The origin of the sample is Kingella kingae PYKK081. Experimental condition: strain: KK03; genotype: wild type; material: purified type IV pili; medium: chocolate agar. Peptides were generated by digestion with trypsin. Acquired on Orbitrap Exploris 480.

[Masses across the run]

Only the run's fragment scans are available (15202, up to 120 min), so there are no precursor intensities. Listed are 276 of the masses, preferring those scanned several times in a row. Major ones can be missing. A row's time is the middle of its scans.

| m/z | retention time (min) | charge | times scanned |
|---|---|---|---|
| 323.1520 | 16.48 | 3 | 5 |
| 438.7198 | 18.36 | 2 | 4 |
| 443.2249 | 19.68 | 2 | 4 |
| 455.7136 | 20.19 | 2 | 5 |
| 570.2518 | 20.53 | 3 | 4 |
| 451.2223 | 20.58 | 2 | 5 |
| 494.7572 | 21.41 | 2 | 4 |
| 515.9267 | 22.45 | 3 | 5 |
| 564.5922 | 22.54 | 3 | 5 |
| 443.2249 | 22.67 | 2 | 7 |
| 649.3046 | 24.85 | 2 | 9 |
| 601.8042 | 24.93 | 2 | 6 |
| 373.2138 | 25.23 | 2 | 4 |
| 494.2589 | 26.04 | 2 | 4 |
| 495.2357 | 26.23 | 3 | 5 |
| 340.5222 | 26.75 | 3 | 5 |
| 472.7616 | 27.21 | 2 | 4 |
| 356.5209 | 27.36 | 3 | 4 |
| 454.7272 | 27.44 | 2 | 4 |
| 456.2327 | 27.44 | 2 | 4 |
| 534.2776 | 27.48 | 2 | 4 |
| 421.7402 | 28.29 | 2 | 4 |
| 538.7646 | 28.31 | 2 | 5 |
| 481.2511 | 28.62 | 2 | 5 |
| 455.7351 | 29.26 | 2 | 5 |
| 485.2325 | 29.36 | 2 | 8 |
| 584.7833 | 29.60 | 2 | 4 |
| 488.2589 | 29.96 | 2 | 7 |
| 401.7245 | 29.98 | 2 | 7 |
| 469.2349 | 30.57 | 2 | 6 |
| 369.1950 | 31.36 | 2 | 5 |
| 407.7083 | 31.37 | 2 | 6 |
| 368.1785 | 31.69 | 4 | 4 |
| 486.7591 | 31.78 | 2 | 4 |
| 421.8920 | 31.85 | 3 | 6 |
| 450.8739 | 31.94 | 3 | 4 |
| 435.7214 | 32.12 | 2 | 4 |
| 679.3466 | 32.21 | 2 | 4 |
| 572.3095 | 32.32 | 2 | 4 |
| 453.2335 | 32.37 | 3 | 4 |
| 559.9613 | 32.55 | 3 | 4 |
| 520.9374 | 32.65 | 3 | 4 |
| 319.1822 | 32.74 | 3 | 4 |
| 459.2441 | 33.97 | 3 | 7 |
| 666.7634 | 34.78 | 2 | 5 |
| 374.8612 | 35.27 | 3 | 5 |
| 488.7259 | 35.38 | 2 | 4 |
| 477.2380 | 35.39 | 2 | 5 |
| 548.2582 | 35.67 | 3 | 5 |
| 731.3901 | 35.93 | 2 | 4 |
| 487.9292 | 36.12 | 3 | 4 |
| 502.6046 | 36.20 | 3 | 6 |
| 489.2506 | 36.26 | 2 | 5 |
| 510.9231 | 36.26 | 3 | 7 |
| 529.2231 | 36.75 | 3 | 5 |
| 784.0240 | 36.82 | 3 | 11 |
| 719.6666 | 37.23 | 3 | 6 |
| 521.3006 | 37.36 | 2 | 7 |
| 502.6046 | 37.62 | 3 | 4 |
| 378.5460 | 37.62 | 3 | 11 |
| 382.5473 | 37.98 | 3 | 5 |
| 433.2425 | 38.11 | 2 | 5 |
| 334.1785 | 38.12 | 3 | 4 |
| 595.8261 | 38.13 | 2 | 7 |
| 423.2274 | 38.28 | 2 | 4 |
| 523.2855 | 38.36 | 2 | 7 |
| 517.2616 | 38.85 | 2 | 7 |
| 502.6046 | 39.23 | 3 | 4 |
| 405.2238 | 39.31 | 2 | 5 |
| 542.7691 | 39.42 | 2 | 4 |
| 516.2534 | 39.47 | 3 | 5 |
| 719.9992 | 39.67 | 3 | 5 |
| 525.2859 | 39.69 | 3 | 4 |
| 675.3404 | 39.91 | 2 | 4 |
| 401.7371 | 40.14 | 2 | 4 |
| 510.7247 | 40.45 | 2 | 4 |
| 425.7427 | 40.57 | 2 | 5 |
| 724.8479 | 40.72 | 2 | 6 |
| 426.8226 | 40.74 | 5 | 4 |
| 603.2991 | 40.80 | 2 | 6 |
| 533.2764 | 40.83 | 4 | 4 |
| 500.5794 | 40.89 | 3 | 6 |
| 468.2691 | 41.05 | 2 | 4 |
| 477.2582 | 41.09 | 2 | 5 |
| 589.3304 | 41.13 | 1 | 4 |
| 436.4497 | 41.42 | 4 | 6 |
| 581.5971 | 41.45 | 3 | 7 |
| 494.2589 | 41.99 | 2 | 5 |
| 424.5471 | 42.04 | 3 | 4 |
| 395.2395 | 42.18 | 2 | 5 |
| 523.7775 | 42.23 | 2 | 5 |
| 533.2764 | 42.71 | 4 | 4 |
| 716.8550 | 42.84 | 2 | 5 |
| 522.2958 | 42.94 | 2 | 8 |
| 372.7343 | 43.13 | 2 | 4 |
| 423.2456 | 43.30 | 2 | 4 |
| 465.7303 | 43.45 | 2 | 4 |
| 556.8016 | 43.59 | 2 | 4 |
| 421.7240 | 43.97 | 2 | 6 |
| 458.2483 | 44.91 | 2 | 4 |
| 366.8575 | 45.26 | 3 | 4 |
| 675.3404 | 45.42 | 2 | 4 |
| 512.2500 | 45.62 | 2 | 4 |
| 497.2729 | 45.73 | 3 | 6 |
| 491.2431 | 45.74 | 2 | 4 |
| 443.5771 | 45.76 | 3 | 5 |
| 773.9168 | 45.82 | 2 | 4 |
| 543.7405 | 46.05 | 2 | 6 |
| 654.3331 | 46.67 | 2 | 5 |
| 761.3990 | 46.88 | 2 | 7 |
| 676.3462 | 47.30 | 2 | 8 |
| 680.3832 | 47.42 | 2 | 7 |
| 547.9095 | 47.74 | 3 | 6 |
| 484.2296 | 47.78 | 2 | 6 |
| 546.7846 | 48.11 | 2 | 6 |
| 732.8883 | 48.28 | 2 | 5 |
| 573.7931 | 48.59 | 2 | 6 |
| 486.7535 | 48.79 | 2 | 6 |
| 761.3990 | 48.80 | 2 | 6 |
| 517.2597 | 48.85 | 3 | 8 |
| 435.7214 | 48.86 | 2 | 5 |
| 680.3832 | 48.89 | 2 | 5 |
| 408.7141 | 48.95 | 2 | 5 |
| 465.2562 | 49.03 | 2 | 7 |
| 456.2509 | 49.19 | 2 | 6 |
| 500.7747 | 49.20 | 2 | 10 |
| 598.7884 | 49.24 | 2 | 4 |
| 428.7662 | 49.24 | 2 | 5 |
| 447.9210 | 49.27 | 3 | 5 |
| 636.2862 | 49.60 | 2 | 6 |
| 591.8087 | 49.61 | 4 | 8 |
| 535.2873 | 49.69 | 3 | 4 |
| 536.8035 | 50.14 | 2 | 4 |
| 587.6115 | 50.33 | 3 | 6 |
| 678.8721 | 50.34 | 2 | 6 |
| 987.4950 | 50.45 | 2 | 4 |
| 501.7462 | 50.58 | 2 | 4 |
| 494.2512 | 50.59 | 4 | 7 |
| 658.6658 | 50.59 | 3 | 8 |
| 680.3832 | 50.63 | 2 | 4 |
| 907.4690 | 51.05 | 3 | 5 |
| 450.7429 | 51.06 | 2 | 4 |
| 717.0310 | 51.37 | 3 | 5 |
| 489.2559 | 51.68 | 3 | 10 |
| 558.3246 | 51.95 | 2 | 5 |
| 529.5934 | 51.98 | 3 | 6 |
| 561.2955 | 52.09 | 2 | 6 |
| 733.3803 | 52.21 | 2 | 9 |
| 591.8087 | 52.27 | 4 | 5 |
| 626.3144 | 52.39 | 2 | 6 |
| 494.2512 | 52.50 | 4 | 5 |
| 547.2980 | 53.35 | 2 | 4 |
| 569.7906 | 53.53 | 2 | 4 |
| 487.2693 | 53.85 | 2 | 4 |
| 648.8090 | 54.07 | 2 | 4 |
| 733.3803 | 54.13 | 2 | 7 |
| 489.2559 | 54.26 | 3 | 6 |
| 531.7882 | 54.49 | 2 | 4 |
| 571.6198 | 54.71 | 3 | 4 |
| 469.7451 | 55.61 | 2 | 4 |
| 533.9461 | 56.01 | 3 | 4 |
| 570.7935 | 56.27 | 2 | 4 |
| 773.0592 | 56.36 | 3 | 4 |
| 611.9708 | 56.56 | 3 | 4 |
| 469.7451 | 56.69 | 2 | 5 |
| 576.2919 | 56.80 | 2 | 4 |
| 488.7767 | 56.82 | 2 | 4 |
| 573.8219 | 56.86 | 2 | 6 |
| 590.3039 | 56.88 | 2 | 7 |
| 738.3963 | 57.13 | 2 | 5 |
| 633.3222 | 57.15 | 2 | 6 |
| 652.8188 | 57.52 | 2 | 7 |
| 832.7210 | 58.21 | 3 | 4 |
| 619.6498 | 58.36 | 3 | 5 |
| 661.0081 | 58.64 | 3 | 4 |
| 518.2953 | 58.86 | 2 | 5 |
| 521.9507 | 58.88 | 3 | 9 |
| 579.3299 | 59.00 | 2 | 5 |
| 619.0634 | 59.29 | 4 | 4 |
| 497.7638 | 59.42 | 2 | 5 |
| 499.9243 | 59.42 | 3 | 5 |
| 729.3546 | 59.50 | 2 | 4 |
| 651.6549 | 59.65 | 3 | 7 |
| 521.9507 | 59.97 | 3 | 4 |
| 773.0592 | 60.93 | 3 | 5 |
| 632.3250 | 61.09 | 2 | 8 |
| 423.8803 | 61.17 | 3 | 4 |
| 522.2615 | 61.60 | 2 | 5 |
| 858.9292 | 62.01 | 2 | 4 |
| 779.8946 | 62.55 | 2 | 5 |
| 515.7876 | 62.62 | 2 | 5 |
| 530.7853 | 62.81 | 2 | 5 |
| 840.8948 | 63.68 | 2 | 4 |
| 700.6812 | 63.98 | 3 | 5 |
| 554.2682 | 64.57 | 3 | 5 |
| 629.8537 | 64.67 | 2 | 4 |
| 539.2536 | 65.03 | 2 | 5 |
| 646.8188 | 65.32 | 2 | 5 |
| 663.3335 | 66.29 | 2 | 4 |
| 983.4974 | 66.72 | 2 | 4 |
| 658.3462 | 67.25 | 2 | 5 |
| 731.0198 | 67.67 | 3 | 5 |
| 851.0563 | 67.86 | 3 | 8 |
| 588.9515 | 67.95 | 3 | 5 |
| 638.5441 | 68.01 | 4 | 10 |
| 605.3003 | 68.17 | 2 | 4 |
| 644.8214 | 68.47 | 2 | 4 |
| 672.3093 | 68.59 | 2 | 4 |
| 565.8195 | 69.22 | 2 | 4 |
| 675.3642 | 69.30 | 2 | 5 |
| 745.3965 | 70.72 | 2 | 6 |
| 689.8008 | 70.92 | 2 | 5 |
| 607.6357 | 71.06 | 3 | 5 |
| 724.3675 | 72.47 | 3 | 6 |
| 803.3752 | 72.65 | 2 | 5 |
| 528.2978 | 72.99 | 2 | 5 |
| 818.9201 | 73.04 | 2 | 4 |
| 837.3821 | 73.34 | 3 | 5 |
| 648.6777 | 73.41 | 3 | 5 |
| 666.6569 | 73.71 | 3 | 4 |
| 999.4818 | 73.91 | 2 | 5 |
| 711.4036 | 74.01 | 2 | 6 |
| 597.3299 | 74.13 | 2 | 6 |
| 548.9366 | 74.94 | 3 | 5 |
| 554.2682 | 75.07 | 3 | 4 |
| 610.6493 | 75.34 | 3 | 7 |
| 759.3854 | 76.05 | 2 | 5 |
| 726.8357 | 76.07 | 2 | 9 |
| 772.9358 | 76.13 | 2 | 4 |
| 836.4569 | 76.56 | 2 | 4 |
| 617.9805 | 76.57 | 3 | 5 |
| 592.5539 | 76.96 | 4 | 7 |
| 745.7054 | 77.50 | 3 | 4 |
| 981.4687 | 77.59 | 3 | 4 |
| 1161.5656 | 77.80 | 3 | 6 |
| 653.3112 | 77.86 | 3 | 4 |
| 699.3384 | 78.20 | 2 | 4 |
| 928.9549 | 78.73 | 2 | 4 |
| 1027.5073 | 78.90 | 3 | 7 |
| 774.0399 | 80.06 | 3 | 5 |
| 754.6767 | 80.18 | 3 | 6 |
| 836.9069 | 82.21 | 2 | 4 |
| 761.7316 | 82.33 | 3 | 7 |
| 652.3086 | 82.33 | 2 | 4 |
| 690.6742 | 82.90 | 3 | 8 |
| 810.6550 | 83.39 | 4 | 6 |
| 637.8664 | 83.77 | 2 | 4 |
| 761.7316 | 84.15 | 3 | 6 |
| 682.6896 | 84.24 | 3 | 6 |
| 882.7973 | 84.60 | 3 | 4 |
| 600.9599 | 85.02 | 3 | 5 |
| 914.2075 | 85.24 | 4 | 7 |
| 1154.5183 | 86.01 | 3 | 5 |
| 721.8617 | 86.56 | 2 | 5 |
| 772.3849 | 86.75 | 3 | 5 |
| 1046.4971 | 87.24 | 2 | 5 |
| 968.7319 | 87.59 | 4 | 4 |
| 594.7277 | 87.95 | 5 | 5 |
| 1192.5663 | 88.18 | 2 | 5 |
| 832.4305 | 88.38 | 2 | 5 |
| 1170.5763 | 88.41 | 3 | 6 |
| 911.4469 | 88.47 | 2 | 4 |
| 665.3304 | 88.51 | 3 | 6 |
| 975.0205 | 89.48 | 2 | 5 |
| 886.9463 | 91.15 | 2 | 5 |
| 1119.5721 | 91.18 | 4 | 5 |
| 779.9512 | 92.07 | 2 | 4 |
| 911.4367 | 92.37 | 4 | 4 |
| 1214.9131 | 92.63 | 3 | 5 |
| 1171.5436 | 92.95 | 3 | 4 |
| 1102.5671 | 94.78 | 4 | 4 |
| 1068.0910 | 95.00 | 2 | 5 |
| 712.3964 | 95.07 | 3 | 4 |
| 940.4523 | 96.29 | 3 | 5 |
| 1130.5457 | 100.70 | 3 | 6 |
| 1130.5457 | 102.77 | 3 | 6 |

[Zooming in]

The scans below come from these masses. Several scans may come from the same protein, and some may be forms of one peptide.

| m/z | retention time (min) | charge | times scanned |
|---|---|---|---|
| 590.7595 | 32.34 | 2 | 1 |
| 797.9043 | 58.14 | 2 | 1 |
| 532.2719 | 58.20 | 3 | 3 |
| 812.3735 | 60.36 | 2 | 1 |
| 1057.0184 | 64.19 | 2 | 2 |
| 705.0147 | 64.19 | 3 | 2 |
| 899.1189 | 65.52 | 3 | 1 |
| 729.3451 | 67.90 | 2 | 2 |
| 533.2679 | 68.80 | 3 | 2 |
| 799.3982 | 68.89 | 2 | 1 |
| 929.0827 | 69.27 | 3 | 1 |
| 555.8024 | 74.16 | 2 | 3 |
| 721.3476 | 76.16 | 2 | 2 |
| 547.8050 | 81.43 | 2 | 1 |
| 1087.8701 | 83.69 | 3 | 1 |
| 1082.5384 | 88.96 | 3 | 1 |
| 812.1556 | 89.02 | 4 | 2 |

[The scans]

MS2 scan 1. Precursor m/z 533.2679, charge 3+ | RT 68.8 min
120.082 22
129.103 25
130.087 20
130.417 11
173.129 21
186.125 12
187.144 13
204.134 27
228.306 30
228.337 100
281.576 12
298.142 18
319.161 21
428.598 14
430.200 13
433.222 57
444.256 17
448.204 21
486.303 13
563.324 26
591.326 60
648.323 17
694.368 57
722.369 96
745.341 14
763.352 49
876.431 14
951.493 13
Assignment: RLSSFMIDTVEDGK [confident, 99%]
From: PilC2 (pilC2, B6SE68)
Marked peaks: 722.369 is b6, 591.326 is b5, 694.368 is a6, 763.352 is y7, 204.134 is y2, 129.103 is y1-H2O, 120.082 is Imm-F, 448.204 is y4, 319.161 is y3, 130.087 is y1-NH3, 648.323 is y6, 444.256 is b4, 876.431 is y8, 745.341 is y7-H2O, 186.125 is y2-H2O

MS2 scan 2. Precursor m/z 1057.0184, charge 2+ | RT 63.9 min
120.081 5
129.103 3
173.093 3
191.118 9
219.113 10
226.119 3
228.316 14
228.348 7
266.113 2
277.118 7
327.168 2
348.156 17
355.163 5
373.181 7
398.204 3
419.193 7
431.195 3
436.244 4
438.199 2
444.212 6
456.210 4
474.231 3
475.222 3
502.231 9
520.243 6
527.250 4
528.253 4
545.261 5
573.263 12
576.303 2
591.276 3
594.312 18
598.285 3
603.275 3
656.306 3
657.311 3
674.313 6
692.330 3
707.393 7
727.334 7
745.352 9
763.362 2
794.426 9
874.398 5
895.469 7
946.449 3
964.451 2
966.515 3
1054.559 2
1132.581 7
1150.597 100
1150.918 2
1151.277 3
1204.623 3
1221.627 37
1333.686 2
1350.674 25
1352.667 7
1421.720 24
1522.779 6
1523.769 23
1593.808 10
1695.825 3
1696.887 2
Assignment: AFEATATAEAPSATSLGTTSTK [confident, 99%]
From: PilC2 (pilC2, B6SE68)
Marked peaks: 1150.597 is y12, 1221.627 is y13, 1350.674 is y14, 1421.720 is y15, 594.312 is y6, 348.156 is b3, 573.263 is b6-H2O, 219.113 is b2, 1593.808 is y17, 191.118 is a2, 745.352 is b8-H2O, 502.231 is b5-H2O, 794.426 is y8, 895.469 is y9, 419.193 is b4, 1132.581 is y12-H2O, 707.393 is y7, 277.118 is internal FE, 444.212 is internal PSATS, 674.313 is b7-H2O, 520.243 is b5, 1522.779 is y16, 874.398 is b9-H2O, 120.081 is Imm-F, 436.244 is y4, 1204.623 is y13-NH3, 966.515 is y10, 692.330 is b7, 129.103 is y1-H2O, 591.276 is b6, 173.093 is internal AT, 763.362 is b8, 327.168 is internal APSA, 576.303 is y6-H2O

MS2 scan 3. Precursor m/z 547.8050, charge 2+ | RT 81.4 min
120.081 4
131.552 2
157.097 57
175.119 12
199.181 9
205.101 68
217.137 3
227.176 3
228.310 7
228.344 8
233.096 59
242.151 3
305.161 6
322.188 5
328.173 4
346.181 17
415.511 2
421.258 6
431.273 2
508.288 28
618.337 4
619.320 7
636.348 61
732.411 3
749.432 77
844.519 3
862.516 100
Assignment: TMLLQSVFR [confident, 99%]
From: PilC2 (pilC2, B6SE68)
Marked peaks: 862.516 is y7, 749.432 is y6, 205.101 is a2, 636.348 is y5, 233.096 is b2, 508.288 is y4, 346.181 is b3, 175.119 is y1, 199.181 is internal LL-CO, 619.320 is y5-NH3, 305.161 is y2-NH3, 421.258 is y3, 322.188 is y2, 328.173 is b3-H2O, 120.081 is Imm-F, 618.337 is y5-H2O, 227.176 is internal LL, 242.151 is internal LQ, 732.411 is y6-NH3

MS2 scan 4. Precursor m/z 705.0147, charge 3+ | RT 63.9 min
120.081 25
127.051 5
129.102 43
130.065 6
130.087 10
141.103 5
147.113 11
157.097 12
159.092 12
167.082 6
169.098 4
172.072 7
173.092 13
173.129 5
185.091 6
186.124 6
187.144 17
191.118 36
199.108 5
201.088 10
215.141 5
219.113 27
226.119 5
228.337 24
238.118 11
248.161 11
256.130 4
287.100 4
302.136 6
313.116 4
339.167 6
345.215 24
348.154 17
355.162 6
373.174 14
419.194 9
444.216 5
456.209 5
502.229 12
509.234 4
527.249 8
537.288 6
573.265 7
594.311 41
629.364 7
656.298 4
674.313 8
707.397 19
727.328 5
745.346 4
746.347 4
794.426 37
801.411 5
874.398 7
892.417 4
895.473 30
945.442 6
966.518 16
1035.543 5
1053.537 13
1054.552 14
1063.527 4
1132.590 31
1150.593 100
Same neutral mass as scan 2, in a different charge state and at about the same time. The peaks in common include that scan's b3, b4, y6, y7, y8, y9, y10 and y12.
Assignment: AFEATATAEAPSATSLGTTSTK [confident, 99%]
From: PilC2 (pilC2, B6SE68)
Marked peaks: 1150.593 is y12, 129.102 is y1-H2O, 594.311 is y6, 794.426 is y8, 191.118 is a2, 1132.590 is y12-H2O, 895.473 is y9, 219.113 is b2, 120.081 is Imm-F, 707.397 is y7, 348.154 is b3, 966.518 is y10, 373.174 is internal EATA, 1053.537 is y11, 173.092 is internal AT, 159.092 is y3-H2O++, 502.229 is b5-H2O, 157.097 is internal PS-CO, 238.118 is internal APS-H2O, 248.161 is y2, 147.113 is y1, 130.087 is y1-NH3, 201.088 is internal EA, 419.194 is b4, 674.313 is b7-H2O, 874.398 is b9-H2O, 573.265 is b6-H2O, 945.442 is b10-H2O, 167.082 is internal PS-H2O, 537.288 is y5, 302.136 is internal EAT, 185.091 is internal PS, 1035.543 is y11-H2O, 141.103 is internal AP-CO, 892.417 is b9, 169.098 is internal AP, 256.130 is internal APS, 745.346 is b8-H2O

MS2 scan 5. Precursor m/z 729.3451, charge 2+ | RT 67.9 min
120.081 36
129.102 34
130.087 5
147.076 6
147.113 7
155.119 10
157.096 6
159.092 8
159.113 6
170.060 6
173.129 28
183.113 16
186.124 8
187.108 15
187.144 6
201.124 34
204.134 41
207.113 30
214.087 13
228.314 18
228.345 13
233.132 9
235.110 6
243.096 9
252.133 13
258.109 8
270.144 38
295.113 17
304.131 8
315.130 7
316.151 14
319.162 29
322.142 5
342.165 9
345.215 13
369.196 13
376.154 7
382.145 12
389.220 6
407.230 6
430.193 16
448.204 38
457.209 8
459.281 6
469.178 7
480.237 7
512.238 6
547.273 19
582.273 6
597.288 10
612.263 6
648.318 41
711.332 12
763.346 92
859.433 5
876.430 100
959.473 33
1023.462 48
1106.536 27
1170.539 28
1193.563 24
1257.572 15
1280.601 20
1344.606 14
Against scan 1, the neutral mass is about 140.11 Da lighter. Shared peaks include scan 1's y2, y3, y4, y6, y7 and y8.
Assignment: LSSFM[Oxidation]IDTVEDGK [confident, 99%]
From: PilC2 (pilC2, B6SE68)
Marked peaks: 876.430 is y8, 763.346 is y7, 1023.462 is y9, 204.134 is y2, 648.318 is y6, 448.204 is y4, 270.144 is b3-H2O, 120.081 is Imm-F, 129.102 is y1-H2O, 201.124 is b2, 959.473 is y9-CH4SO, 207.113 is internal SF-CO, 319.162 is y3, 173.129 is a2, 1170.539 is y10, 1106.536 is y10-CH4SO, 1193.563 is y11-CH4SO, 1280.601 is y12-CH4SO, 547.273 is y5, 295.113 is internal FM[Oxidation], 430.193 is y4-H2O, 183.113 is b2-H2O, 1257.572 is y11, 187.108 is y2-NH3, 316.151 is y6-NH3++, 1344.606 is y12, 382.145 is internal SFM[Oxidation], 304.131 is internal SSF-H2O, 186.124 is y2-H2O, 147.113 is y1, 469.178 is internal SSFM[Oxidation], 376.154 is internal M[Oxidation]ID, 480.237 is y9-CH4SO++, 235.110 is internal SF, 512.238 is y9++, 322.142 is internal SSF, 130.087 is y1-NH3

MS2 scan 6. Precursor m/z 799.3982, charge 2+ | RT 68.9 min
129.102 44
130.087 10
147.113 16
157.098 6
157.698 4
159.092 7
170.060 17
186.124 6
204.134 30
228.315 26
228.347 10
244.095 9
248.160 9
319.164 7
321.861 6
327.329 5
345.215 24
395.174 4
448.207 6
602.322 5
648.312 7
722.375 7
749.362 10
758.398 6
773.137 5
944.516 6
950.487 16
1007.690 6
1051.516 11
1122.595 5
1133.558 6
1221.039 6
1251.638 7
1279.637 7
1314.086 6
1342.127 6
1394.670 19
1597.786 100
Same neutral mass as scan 1, in a different charge state and at about the same time. Recurring here: scan 1's b6, y2, y3, y4 and y6.
Assignment: RLSSFMIDTVEDGK [confident, 99%]
From: PilC2 (pilC2, B6SE68)
Marked peaks: 1597.786 is p, 129.102 is y1-H2O, 204.134 is y2, 1394.670 is b12, 950.487 is b8, 147.113 is y1, 1051.516 is b9, 130.087 is y1-NH3, 319.164 is y3, 648.312 is y6, 1251.638 is a11, 1279.637 is b11, 722.375 is b6, 186.124 is y2-H2O, 448.207 is y4, 1133.558 is b10-NH3

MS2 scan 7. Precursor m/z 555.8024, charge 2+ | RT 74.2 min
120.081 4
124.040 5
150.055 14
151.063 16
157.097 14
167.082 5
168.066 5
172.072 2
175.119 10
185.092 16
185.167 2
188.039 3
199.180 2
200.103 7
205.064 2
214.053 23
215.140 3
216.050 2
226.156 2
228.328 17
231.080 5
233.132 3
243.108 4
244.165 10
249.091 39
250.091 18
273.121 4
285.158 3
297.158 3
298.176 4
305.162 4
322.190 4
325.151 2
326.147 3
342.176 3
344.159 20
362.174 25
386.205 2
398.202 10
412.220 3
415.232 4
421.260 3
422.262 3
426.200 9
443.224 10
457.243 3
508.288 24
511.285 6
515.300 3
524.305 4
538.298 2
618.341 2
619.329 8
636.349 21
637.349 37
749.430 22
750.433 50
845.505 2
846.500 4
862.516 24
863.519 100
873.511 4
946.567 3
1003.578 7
Relative to scan 3, the neutral mass is about 15.99 Da heavier. Shared peaks include scan 3's y1, y2, y3, y4, y5, y6 and y7. Shifted by that mass: that scan's b2 to 249.091, b3 to 362.174.
Assignment: TM[Oxidation]LLQSVFR [confident, 99%]
From: PilC2 (pilC2, B6SE68)
Marked peaks: 249.091 is b2, 362.174 is b3, 862.516 is y7, 508.288 is y4, 749.430 is y6, 636.349 is y5, 185.092 is b2-CH4SO, 175.119 is y1, 231.080 is b2-H2O, 305.162 is y2-NH3, 120.081 is Imm-F, 298.176 is b3-CH4SO, 322.190 is y2, 421.260 is y3, 618.341 is y5-H2O

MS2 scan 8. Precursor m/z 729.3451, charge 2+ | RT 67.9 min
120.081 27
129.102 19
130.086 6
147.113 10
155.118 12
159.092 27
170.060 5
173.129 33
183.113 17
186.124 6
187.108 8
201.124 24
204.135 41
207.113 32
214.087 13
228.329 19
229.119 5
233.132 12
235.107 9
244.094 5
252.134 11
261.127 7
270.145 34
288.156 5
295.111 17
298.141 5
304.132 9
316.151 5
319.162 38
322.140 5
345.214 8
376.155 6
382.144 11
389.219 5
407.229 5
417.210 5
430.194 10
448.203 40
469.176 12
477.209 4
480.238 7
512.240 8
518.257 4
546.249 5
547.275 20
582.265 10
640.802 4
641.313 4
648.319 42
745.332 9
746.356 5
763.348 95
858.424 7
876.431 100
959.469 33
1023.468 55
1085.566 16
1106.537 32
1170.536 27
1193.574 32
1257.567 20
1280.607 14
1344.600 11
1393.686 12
The same precursor as scan 5 and at about the same time. Recurring here: that scan's y6, y7, y8, y9, y9++, y10, y11 and y12.
Assignment: LSSFM[Oxidation]IDTVEDGK [confident, 99%]
From: PilC2 (pilC2, B6SE68)
Marked peaks: 876.431 is y8, 763.348 is y7, 1023.468 is y9, 648.319 is y6, 204.135 is y2, 448.203 is y4, 319.162 is y3, 270.145 is b3-H2O, 959.469 is y9-CH4SO, 173.129 is a2, 1193.574 is y11-CH4SO, 1106.537 is y10-CH4SO, 207.113 is internal SF-CO, 120.081 is Imm-F, 1170.536 is y10, 201.124 is b2, 1257.567 is y11, 547.275 is y5, 129.102 is y1-H2O, 295.111 is internal FM[Oxidation], 183.113 is b2-H2O, 1280.607 is y12-CH4SO, 233.132 is internal M[Oxidation]I-CO, 469.176 is internal SSFM[Oxidation], 1344.600 is y12, 382.144 is internal SFM[Oxidation], 430.194 is y4-H2O, 582.265 is b5, 147.113 is y1, 235.107 is internal SF, 745.332 is y7-H2O, 304.132 is internal SSF-H2O, 512.240 is y9++, 187.108 is y2-NH3, 480.238 is y9-CH4SO++, 261.127 is internal M[Oxidation]I, 858.424 is y8-H2O, 376.155 is internal M[Oxidation]ID, 130.086 is y1-NH3, 186.124 is y2-H2O, 316.151 is y6-NH3++, 229.119 is internal ID, 322.140 is internal SSF, 288.156 is b3, 417.210 is b4-H2O

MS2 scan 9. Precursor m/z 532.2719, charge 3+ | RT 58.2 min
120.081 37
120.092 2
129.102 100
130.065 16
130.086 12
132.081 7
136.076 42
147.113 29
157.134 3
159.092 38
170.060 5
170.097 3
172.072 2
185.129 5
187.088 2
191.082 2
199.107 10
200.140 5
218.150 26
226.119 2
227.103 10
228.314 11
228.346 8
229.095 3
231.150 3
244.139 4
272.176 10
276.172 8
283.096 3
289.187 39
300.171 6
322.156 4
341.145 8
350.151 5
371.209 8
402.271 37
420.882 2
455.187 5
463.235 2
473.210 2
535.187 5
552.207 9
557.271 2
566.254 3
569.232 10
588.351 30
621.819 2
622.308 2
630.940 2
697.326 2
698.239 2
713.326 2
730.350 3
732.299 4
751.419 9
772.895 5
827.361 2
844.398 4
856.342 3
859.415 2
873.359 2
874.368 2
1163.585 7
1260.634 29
Assignment: FKPENNNYWLAAK [confident, 99%]
From: PilC2 (pilC2, B6SE68)
Marked peaks: 129.102 is y1-H2O, 136.076 is Imm-Y, 289.187 is y3, 159.092 is Imm-W, 402.271 is y4, 120.081 is Imm-F, 588.351 is y5, 147.113 is y1, 218.150 is y2, 130.086 is y1-NH3, 569.232 is internal PENNN, 272.176 is internal WL-CO, 227.103 is internal PE, 199.107 is internal PE-CO, 751.419 is y6, 341.145 is internal PEN, 276.172 is b2, 371.209 is internal WLA, 300.171 is internal WL, 455.187 is internal PENN, 350.151 is internal YW, 185.129 is internal LA, 200.140 is y2-H2O, 322.156 is internal YW-CO, 844.398 is b7, 732.299 is internal PENNNY, 229.095 is internal NN, 730.350 is b6, 157.134 is internal LA-CO, 463.235 is internal YWL, 713.326 is b6-NH3, 827.361 is b7-NH3

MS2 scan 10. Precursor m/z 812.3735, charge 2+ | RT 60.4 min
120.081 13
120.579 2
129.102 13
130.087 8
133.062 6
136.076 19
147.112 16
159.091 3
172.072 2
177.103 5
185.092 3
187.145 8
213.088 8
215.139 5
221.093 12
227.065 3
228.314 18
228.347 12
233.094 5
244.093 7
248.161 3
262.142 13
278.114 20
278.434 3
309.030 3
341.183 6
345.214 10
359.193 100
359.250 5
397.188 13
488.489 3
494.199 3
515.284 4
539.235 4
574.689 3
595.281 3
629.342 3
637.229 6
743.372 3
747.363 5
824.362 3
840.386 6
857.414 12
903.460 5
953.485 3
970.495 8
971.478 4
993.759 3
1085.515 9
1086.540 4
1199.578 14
Assignment: YGGFNDLNNNGVPDK [confident, 99%]
From: PilC2 (pilC2, B6SE68)
Marked peaks: 359.193 is y3, 278.114 is b3, 136.076 is Imm-Y, 147.112 is y1, 1199.578 is y11, 129.102 is y1-H2O, 262.142 is y2, 120.081 is Imm-F, 221.093 is b2, 857.414 is y8, 1085.515 is y10, 130.087 is y1-NH3, 970.495 is y9, 213.088 is internal PD, 341.183 is y3-H2O, 637.229 is b6-NH3, 840.386 is y8-NH3, 515.284 is y5, 539.235 is b5, 953.485 is y9-NH3, 185.092 is internal PD-CO, 743.372 is y7, 172.072 is internal NG

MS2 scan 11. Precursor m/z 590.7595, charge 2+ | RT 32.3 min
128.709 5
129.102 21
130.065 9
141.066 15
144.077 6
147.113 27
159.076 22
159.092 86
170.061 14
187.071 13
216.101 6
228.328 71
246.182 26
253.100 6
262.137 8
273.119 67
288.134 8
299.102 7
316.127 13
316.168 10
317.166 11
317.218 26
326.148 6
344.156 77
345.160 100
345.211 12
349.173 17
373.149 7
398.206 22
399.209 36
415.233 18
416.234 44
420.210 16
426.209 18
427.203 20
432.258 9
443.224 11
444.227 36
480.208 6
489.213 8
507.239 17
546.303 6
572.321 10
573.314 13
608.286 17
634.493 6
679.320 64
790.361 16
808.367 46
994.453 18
Assignment: GEWEATSASDK [confident, 99%]
From: PilC2 (pilC2, B6SE68)
Marked peaks: 345.160 is a3, 159.092 is Imm-W, 679.320 is y7, 808.367 is y8, 147.113 is y1, 159.076 is a2, 129.102 is y1-H2O, 994.453 is y9, 608.286 is y6, 349.173 is y3, 507.239 is y5, 790.361 is y8-H2O, 420.210 is y4, 187.071 is b2, 316.127 is internal EW, 262.137 is y2, 288.134 is internal EW-CO, 489.213 is y9-NH3++, 373.149 is b3

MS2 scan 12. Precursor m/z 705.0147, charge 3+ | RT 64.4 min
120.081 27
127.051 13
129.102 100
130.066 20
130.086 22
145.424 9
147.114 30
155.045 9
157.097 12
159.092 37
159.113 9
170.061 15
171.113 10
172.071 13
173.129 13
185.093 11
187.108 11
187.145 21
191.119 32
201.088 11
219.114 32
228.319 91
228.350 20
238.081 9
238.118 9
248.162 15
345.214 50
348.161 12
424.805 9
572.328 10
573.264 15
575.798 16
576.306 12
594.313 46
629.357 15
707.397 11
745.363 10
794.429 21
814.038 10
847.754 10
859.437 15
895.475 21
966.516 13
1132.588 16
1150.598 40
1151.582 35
The same precursor as scan 4. The peaks in common include scan 4's y1, y2, y6, y7, y8, y9, y10 and y12.
Assignment: AFEATATAEAPSATSLGTTSTK [fairly confident, 90%]
From: PilC2 (pilC2, B6SE68)
Marked peaks: 129.102 is y1-H2O, 594.313 is y6, 1150.598 is y12, 191.119 is a2, 219.114 is b2, 147.114 is y1, 120.081 is Imm-F, 130.086 is y1-NH3, 895.475 is y9, 794.429 is y8, 1132.588 is y12-H2O, 248.162 is y2, 573.264 is b6-H2O, 966.516 is y10, 348.161 is b3, 576.306 is y6-H2O, 157.097 is internal PS-CO, 707.397 is y7, 185.093 is internal PS, 201.088 is internal EA, 171.113 is internal LG

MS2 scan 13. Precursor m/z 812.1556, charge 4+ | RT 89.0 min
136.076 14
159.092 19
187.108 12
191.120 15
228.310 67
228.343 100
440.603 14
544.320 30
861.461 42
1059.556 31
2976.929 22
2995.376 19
Assignment: VSAFEAPAVSNGTPQNFAVANNPTSMVAALNR [tentative, 60%] / other [tentative, 40%]
From: PilC2 (pilC2, B6SE68), if the peptide is right
Marked peaks: 861.461 is y8, 1059.556 is y10, 544.320 is y5, 187.108 is b2

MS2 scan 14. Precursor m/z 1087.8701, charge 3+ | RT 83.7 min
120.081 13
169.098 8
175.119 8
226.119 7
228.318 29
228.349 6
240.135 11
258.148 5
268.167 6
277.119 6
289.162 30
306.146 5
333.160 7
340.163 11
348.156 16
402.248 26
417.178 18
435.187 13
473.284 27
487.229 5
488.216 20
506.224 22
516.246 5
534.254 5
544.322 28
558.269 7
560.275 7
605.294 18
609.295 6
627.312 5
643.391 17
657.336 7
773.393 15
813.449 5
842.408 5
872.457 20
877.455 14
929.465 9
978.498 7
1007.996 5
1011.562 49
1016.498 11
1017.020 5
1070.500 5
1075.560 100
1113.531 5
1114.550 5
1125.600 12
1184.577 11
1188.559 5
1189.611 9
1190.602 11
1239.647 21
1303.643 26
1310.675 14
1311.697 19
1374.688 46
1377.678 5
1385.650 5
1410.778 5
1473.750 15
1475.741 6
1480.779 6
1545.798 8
Assignment: VSAFEAPAVSNGTPQNFAVANNPTSM[Oxidation]VAALNR [confident, 99%]
From: PilC2 (pilC2, B6SE68)
Marked peaks: 1075.560 is y10, 1011.562 is y10-CH4SO, 1374.688 is y13, 289.162 is y2, 544.322 is y5, 473.284 is y4, 402.248 is y3, 1303.643 is y12, 1239.647 is y12-CH4SO, 872.457 is b9, 605.294 is b6, 643.391 is y6, 348.156 is internal AFE, 1473.750 is y14, 773.393 is b8, 877.455 is y8, 435.187 is internal SAFE, 120.081 is Imm-F, 1125.600 is y11-CH4SO, 340.163 is internal PQN, 240.135 is b3-H2O, 1189.611 is y11, 175.119 is y1, 169.098 is b2-H2O, 657.336 is internal PQNFAV, 226.119 is internal PQ, 978.498 is y9, 558.269 is internal PQNFA, 333.160 is internal NFA, 277.119 is internal FE, 268.167 is internal PAV, 516.246 is b5-H2O, 534.254 is b5, 1113.531 is b12-NH3, 258.148 is b3, 306.146 is internal SAF, 487.229 is internal PQNF

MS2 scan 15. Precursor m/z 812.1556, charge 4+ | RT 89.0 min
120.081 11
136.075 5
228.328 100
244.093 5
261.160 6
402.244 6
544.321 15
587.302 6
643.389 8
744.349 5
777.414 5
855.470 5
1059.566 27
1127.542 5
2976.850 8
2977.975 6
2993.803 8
Compared with scan 14, this peptide measures about 16.00 Da lighter. The peaks in common include scan 14's y3, y5 and y6. Shifted by that mass: scan 14's y10 to 1059.566.
Assignment: VSAFEAPAVSNGTPQNFAVANNPTSMVAALNR [tentative, 60%] / other [tentative, 40%]
From: PilC2 (pilC2, B6SE68), if the peptide is right
Marked peaks: 1059.566 is y10, 544.321 is y5, 120.081 is Imm-F, 643.389 is y6, 402.244 is y3, 587.302 is y11++

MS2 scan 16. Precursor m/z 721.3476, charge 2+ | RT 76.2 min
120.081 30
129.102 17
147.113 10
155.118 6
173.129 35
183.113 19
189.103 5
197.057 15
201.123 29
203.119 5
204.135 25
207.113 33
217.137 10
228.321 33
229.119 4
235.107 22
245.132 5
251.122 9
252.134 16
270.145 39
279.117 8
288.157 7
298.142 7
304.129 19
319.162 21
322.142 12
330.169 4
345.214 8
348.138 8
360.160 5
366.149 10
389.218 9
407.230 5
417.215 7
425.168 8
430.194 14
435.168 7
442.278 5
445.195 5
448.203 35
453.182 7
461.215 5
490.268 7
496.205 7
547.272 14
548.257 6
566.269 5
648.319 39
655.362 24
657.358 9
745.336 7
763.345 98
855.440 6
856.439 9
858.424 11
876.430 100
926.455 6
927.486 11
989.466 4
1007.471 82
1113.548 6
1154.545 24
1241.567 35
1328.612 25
Compared with scan 5, the neutral mass is about 15.99 Da lighter. The peaks in common include that scan's y1, y2, y3, y4, y5, y6, y7 and y8. Shifted by that mass: that scan's y9 to 1007.471, y10 to 1154.545, y11 to 1241.567, y12 to 1328.612.
Assignment: LSSFMIDTVEDGK [confident, 99%]
From: PilC2 (pilC2, B6SE68)
Marked peaks: 876.430 is y8, 763.345 is y7, 1007.471 is y9, 270.145 is b3-H2O, 648.319 is y6, 173.129 is a2, 1241.567 is y11, 448.203 is y4, 207.113 is internal SF-CO, 120.081 is Imm-F, 201.123 is b2, 1328.612 is y12, 204.135 is y2, 1154.545 is y10, 235.107 is internal SF, 319.162 is y3, 183.113 is b2-H2O, 304.129 is internal SSF-H2O, 129.102 is y1-H2O, 547.272 is y5, 430.194 is y4-H2O, 322.142 is internal SSF, 858.424 is y8-H2O, 147.113 is y1, 217.137 is internal MI-CO, 366.149 is internal SFM, 251.122 is internal FM-CO, 348.138 is internal SFM-H2O, 279.117 is internal FM, 288.157 is b3, 417.215 is b4-H2O, 453.182 is internal SSFM, 745.336 is y7-H2O, 548.257 is b5-H2O, 245.132 is internal MI, 360.160 is internal MID, 445.195 is internal DTVE, 566.269 is b5, 989.466 is y9-H2O, 229.119 is internal ID

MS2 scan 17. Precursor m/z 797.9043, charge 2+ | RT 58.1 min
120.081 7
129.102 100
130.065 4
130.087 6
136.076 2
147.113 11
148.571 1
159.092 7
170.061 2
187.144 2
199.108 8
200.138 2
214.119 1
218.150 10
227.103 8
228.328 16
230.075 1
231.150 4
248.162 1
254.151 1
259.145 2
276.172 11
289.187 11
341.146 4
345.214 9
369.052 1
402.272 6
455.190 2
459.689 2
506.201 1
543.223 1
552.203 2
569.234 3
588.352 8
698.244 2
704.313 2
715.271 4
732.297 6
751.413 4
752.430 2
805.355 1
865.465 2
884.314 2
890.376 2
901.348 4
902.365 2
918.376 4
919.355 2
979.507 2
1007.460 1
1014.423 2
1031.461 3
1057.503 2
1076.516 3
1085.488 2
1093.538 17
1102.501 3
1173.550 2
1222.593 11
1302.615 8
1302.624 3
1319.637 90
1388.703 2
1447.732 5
The same neutral mass as scan 9, at another charge and at about the same time. Shared peaks include scan 9's b2, y1, y2, y3, y4, y5 and y6.
Assignment: FKPENNNYWLAAK [confident, 99%]
From: PilC2 (pilC2, B6SE68)
Marked peaks: 129.102 is y1-H2O, 1319.637 is y11, 1093.538 is y9, 147.113 is y1, 276.172 is b2, 1222.593 is y10, 289.187 is y3, 218.150 is y2, 227.103 is internal PE, 1302.615 is y11-NH3, 588.352 is y5, 199.108 is internal PE-CO, 120.081 is Imm-F, 159.092 is Imm-W, 732.297 is internal PENNNY, 130.087 is y1-NH3, 402.272 is y4, 1447.732 is y12, 341.146 is internal PEN, 751.413 is y6, 569.234 is internal PENNN, 1076.516 is y9-NH3, 259.145 is b2-NH3, 979.507 is y8, 200.138 is y2-H2O, 865.465 is y7, 455.190 is internal PENN, 136.076 is Imm-Y, 506.201 is internal NNNY, 1007.460 is b8

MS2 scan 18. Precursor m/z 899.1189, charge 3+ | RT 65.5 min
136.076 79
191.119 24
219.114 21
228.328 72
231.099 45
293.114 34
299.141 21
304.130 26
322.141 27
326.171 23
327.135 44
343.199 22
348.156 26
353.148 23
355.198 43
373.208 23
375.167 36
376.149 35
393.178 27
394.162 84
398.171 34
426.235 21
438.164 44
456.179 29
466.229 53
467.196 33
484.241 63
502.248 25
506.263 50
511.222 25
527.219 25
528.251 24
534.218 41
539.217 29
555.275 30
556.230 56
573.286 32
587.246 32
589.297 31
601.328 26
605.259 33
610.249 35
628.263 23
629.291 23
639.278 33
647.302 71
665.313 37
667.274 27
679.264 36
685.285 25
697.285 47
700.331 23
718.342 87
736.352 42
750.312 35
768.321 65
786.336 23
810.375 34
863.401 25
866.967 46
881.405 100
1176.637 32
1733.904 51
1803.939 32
Compared with scan 4, this peptide measures about 582.31 Da heavier. Shared peaks include that scan's b2 and b3. Shifted by that mass: scan 4's y6 to 1176.637 (y11 here).
Assignment: AFEATATAEAPSATSLGTTSTKPLSER [tentative, 60%] / other [tentative, 40%]
From: PilC2 (pilC2, B6SE68), if the peptide is right
Marked peaks: 866.967 is y17++, 1176.637 is y11, 1803.939 is y18, 601.328 is y5, 348.156 is b3, 191.119 is a2, 219.114 is b2

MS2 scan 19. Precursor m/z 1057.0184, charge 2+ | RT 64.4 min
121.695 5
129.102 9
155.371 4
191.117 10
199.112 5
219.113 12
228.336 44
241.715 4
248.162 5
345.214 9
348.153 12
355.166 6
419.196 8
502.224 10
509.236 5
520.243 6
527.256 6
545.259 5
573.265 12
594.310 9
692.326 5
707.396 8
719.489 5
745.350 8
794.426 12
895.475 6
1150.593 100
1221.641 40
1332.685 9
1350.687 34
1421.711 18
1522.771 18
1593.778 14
The same precursor as scan 2. Shared peaks include scan 2's y8, y9, y12, y13, y14, y15, y16 and y17.
Assignment: AFEATATAEAPSATSLGTTSTK [confident, 99%]
From: PilC2 (pilC2, B6SE68)
Marked peaks: 1150.593 is y12, 1221.641 is y13, 1350.687 is y14, 1522.771 is y16, 1421.711 is y15, 1593.778 is y17, 219.113 is b2, 794.426 is y8, 573.265 is b6-H2O, 348.153 is b3, 502.224 is b5-H2O, 191.117 is a2, 1332.685 is y14-H2O, 594.310 is y6, 129.102 is y1-H2O, 419.196 is b4, 707.396 is y7, 745.350 is b8-H2O, 895.475 is y9, 520.243 is b5, 692.326 is b7, 248.162 is y2

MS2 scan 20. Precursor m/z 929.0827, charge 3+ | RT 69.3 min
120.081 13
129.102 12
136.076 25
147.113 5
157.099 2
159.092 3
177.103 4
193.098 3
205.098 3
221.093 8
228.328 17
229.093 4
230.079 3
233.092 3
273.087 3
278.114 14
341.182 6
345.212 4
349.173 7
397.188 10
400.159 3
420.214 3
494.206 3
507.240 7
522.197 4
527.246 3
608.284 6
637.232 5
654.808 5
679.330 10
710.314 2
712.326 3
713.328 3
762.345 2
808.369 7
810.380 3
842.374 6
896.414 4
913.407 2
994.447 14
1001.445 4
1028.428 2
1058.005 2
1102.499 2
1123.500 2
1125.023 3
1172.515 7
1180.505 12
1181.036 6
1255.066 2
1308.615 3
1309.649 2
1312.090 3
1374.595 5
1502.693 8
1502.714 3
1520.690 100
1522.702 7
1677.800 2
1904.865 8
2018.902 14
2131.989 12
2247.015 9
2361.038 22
Against scan 10, the neutral mass is about 1161.49 Da heavier. The peaks in common include that scan's b2, b3 and y1. Shifted by that mass: scan 10's y3 to 1520.690 (y14 here), y7 to 1904.865 (y18 here), y8 to 2018.902 (y19 here), y9 to 2131.989 (y20 here), y10 to 2247.015 (y21 here).
Assignment: YGGFNDLNNNGVPDKGEWEATSASDK [confident, 99%]
From: PilC2 (pilC2, B6SE68)
Marked peaks: 1520.690 is y14, 136.076 is Imm-Y, 2361.038 is y22, 994.447 is y9, 278.114 is b3, 2018.902 is y19, 120.081 is Imm-F, 1180.505 is y11, 129.102 is y1-H2O, 2131.989 is y20, 679.330 is y7, 2247.015 is y21, 221.093 is b2, 1904.865 is y18, 1502.693 is y14-H2O, 1172.515 is y22-NH3++, 507.240 is y5, 349.173 is y3, 808.369 is y8, 1181.036 is y22++, 608.284 is y6, 341.182 is internal PDK, 637.232 is b6-NH3, 654.808 is y12++, 147.113 is y1, 896.414 is b17++, 1001.445 is y19-NH3++, 229.093 is internal NN, 177.103 is internal GF-CO, 522.197 is b5-NH3, 205.098 is internal GF, 400.159 is internal NNNG, 1308.615 is y12, 527.246 is internal PDKGE, 193.098 is a2, 713.328 is internal PDKGEW, 159.092 is Imm-W, 230.079 is internal ND, 420.214 is y4, 810.380 is y15++, 712.326 is y13++, 1123.500 is y10, 157.099 is internal GV

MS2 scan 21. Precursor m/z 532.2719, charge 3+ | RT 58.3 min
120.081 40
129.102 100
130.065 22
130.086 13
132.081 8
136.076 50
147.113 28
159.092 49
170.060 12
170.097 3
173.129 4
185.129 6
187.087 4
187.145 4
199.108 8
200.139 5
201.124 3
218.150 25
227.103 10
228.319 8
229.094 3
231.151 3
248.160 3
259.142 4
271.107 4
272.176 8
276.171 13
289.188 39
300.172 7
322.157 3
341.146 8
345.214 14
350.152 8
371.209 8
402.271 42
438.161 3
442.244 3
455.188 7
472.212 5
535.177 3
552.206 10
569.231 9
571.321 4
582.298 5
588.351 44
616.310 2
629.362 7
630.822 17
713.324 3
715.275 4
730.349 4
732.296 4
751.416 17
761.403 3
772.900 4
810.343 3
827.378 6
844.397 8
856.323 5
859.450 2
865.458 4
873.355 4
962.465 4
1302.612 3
Same precursor as scan 9 and at about the same time. Recurring here: scan 9's b6, b7, y1, y2, y3, y4, y5 and y6.
Assignment: FKPENNNYWLAAK [confident, 99%]
From: PilC2 (pilC2, B6SE68)
Marked peaks: 129.102 is y1-H2O, 136.076 is Imm-Y, 159.092 is Imm-W, 588.351 is y5, 402.271 is y4, 120.081 is Imm-F, 289.188 is y3, 147.113 is y1, 218.150 is y2, 751.416 is y6, 130.086 is y1-NH3, 276.171 is b2, 227.103 is internal PE, 569.231 is internal PENNN, 341.146 is internal PEN, 371.209 is internal WLA, 844.397 is b7, 272.176 is internal WL-CO, 199.108 is internal PE-CO, 350.152 is internal YW, 455.188 is internal PENN, 300.172 is internal WL, 185.129 is internal LA, 200.139 is y2-H2O, 730.349 is b6, 571.321 is y5-NH3, 865.458 is y7, 732.296 is internal PENNNY, 259.142 is b2-NH3, 229.094 is internal NN, 713.324 is b6-NH3, 1302.612 is y11-NH3, 322.157 is internal YW-CO, 201.124 is y2-NH3, 442.244 is internal WLAA, 616.310 is b5

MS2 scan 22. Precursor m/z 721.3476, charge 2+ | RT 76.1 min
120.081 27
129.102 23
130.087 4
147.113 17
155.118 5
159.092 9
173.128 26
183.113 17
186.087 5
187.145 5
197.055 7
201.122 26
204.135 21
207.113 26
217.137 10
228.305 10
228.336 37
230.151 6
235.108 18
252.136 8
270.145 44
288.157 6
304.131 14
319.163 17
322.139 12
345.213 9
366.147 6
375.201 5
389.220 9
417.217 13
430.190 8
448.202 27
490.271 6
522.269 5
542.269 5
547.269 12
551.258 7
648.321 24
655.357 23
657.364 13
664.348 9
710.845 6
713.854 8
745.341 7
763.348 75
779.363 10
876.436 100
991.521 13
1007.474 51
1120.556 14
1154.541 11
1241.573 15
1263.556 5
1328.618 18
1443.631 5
Same precursor as scan 16 and at about the same time. Recurring here: that scan's y5, y6, y7, y8, y9, y10, y11 and y12.
Assignment: LSSFMIDTVEDGK [confident, 99%]
From: PilC2 (pilC2, B6SE68)
Marked peaks: 876.436 is y8, 763.348 is y7, 1007.474 is y9, 270.145 is b3-H2O, 448.202 is y4, 120.081 is Imm-F, 173.128 is a2, 207.113 is internal SF-CO, 201.122 is b2, 648.321 is y6, 129.102 is y1-H2O, 204.135 is y2, 1328.618 is y12, 235.108 is internal SF, 147.113 is y1, 183.113 is b2-H2O, 319.163 is y3, 1241.573 is y11, 304.131 is internal SSF-H2O, 417.217 is b4-H2O, 547.269 is y5, 322.139 is internal SSF, 1154.541 is y10, 430.190 is y4-H2O, 745.341 is y7-H2O, 366.147 is internal SFM, 288.157 is b3, 130.087 is y1-NH3

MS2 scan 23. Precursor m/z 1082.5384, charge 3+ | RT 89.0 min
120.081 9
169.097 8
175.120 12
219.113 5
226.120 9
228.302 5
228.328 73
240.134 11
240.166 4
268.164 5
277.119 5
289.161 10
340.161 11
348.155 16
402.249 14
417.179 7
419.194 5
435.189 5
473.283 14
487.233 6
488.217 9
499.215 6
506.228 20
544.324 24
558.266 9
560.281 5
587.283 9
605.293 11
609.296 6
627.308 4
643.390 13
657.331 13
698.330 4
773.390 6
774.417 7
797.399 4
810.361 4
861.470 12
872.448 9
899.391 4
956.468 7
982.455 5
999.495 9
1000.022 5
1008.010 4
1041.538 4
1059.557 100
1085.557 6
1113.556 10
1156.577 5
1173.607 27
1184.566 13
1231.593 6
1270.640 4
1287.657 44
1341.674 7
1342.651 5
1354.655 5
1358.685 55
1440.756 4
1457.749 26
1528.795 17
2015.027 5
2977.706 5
Compared with scan 14, this peptide measures about 16.00 Da lighter. Shared peaks include scan 14's b8, b9, y1, y2, y3, y4, y5 and y6. Moved by the same mass: scan 14's y8 to 861.470, y10 to 1059.557, y11 to 1173.607, y12 to 1287.657, y13 to 1358.685.
Assignment: VSAFEAPAVSNGTPQNFAVANNPTSMVAALNR [confident, 99%]
From: PilC2 (pilC2, B6SE68)
Marked peaks: 1059.557 is y10, 1358.685 is y13, 1287.657 is y12, 1173.607 is y11, 1457.749 is y14, 544.324 is y5, 1528.795 is y15, 348.155 is internal AFE, 402.249 is y3, 473.283 is y4, 643.390 is y6, 861.470 is y8, 175.120 is y1, 605.293 is b6, 240.134 is b3-H2O, 340.161 is internal PQN, 289.161 is y2, 999.495 is y19-NH3++, 558.266 is internal PQNFA, 587.283 is b6-H2O, 226.120 is internal PQ, 872.448 is b9, 120.081 is Imm-F, 169.097 is b2-H2O, 1341.674 is y13-NH3, 774.417 is y7, 417.179 is internal PTSM, 487.233 is internal PQNF, 773.390 is b8, 1231.593 is b13, 277.119 is internal FE, 435.189 is internal SAFE, 419.194 is internal AFEA, 268.164 is internal PAV, 219.113 is internal AF, 1156.577 is y11-NH3, 2015.027 is y19, 1270.640 is y12-NH3, 1041.538 is y10-H2O, 1008.010 is y19++

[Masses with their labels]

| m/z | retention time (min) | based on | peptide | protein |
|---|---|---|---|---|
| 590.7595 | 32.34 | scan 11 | GEWEATSASDK | pilC2 |
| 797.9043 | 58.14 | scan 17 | FKPENNNYWLAAK | pilC2 |
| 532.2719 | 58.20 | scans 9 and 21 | FKPENNNYWLAAK | pilC2 |
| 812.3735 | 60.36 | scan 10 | YGGFNDLNNNGVPDK | pilC2 |
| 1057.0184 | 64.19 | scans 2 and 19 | AFEATATAEAPSATSLGTTSTK | pilC2 |
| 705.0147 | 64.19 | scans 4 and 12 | AFEATATAEAPSATSLGTTSTK | pilC2 |
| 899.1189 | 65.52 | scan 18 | AFEATATAEAPSATSLGTTSTKPLSER (uncertain) | pilC2, if the peptide is right |
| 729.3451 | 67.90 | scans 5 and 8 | LSSFM[Oxidation]IDTVEDGK | pilC2 |
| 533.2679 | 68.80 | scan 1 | RLSSFMIDTVEDGK | pilC2 |
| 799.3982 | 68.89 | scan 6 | RLSSFMIDTVEDGK | pilC2 |
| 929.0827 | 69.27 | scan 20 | YGGFNDLNNNGVPDKGEWEATSASDK | pilC2 |
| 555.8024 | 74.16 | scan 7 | TM[Oxidation]LLQSVFR | pilC2 |
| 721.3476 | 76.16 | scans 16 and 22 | LSSFMIDTVEDGK | pilC2 |
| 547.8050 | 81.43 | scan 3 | TMLLQSVFR | pilC2 |
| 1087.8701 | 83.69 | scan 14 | VSAFEAPAVSNGTPQNFAVANNPTSM[Oxidation]VAALNR | pilC2 |
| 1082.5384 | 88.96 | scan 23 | VSAFEAPAVSNGTPQNFAVANNPTSMVAALNR | pilC2 |
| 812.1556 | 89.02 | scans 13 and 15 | VSAFEAPAVSNGTPQNFAVANNPTSMVAALNR (uncertain) | pilC2, if the peptide is right |

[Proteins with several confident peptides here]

- Scans 1, 2, 3, 4, 5, 6, 7, 8, 9, 10, 11, 12, 14, 16, 17, 19, 20, 21, 22 and 23: 9 peptides of PilC2 (pilC2, B6SE68). These scans cover residues 753-859 and 867-875 of its 1502 residues. Scans 13, 15 and 18 may belong here too.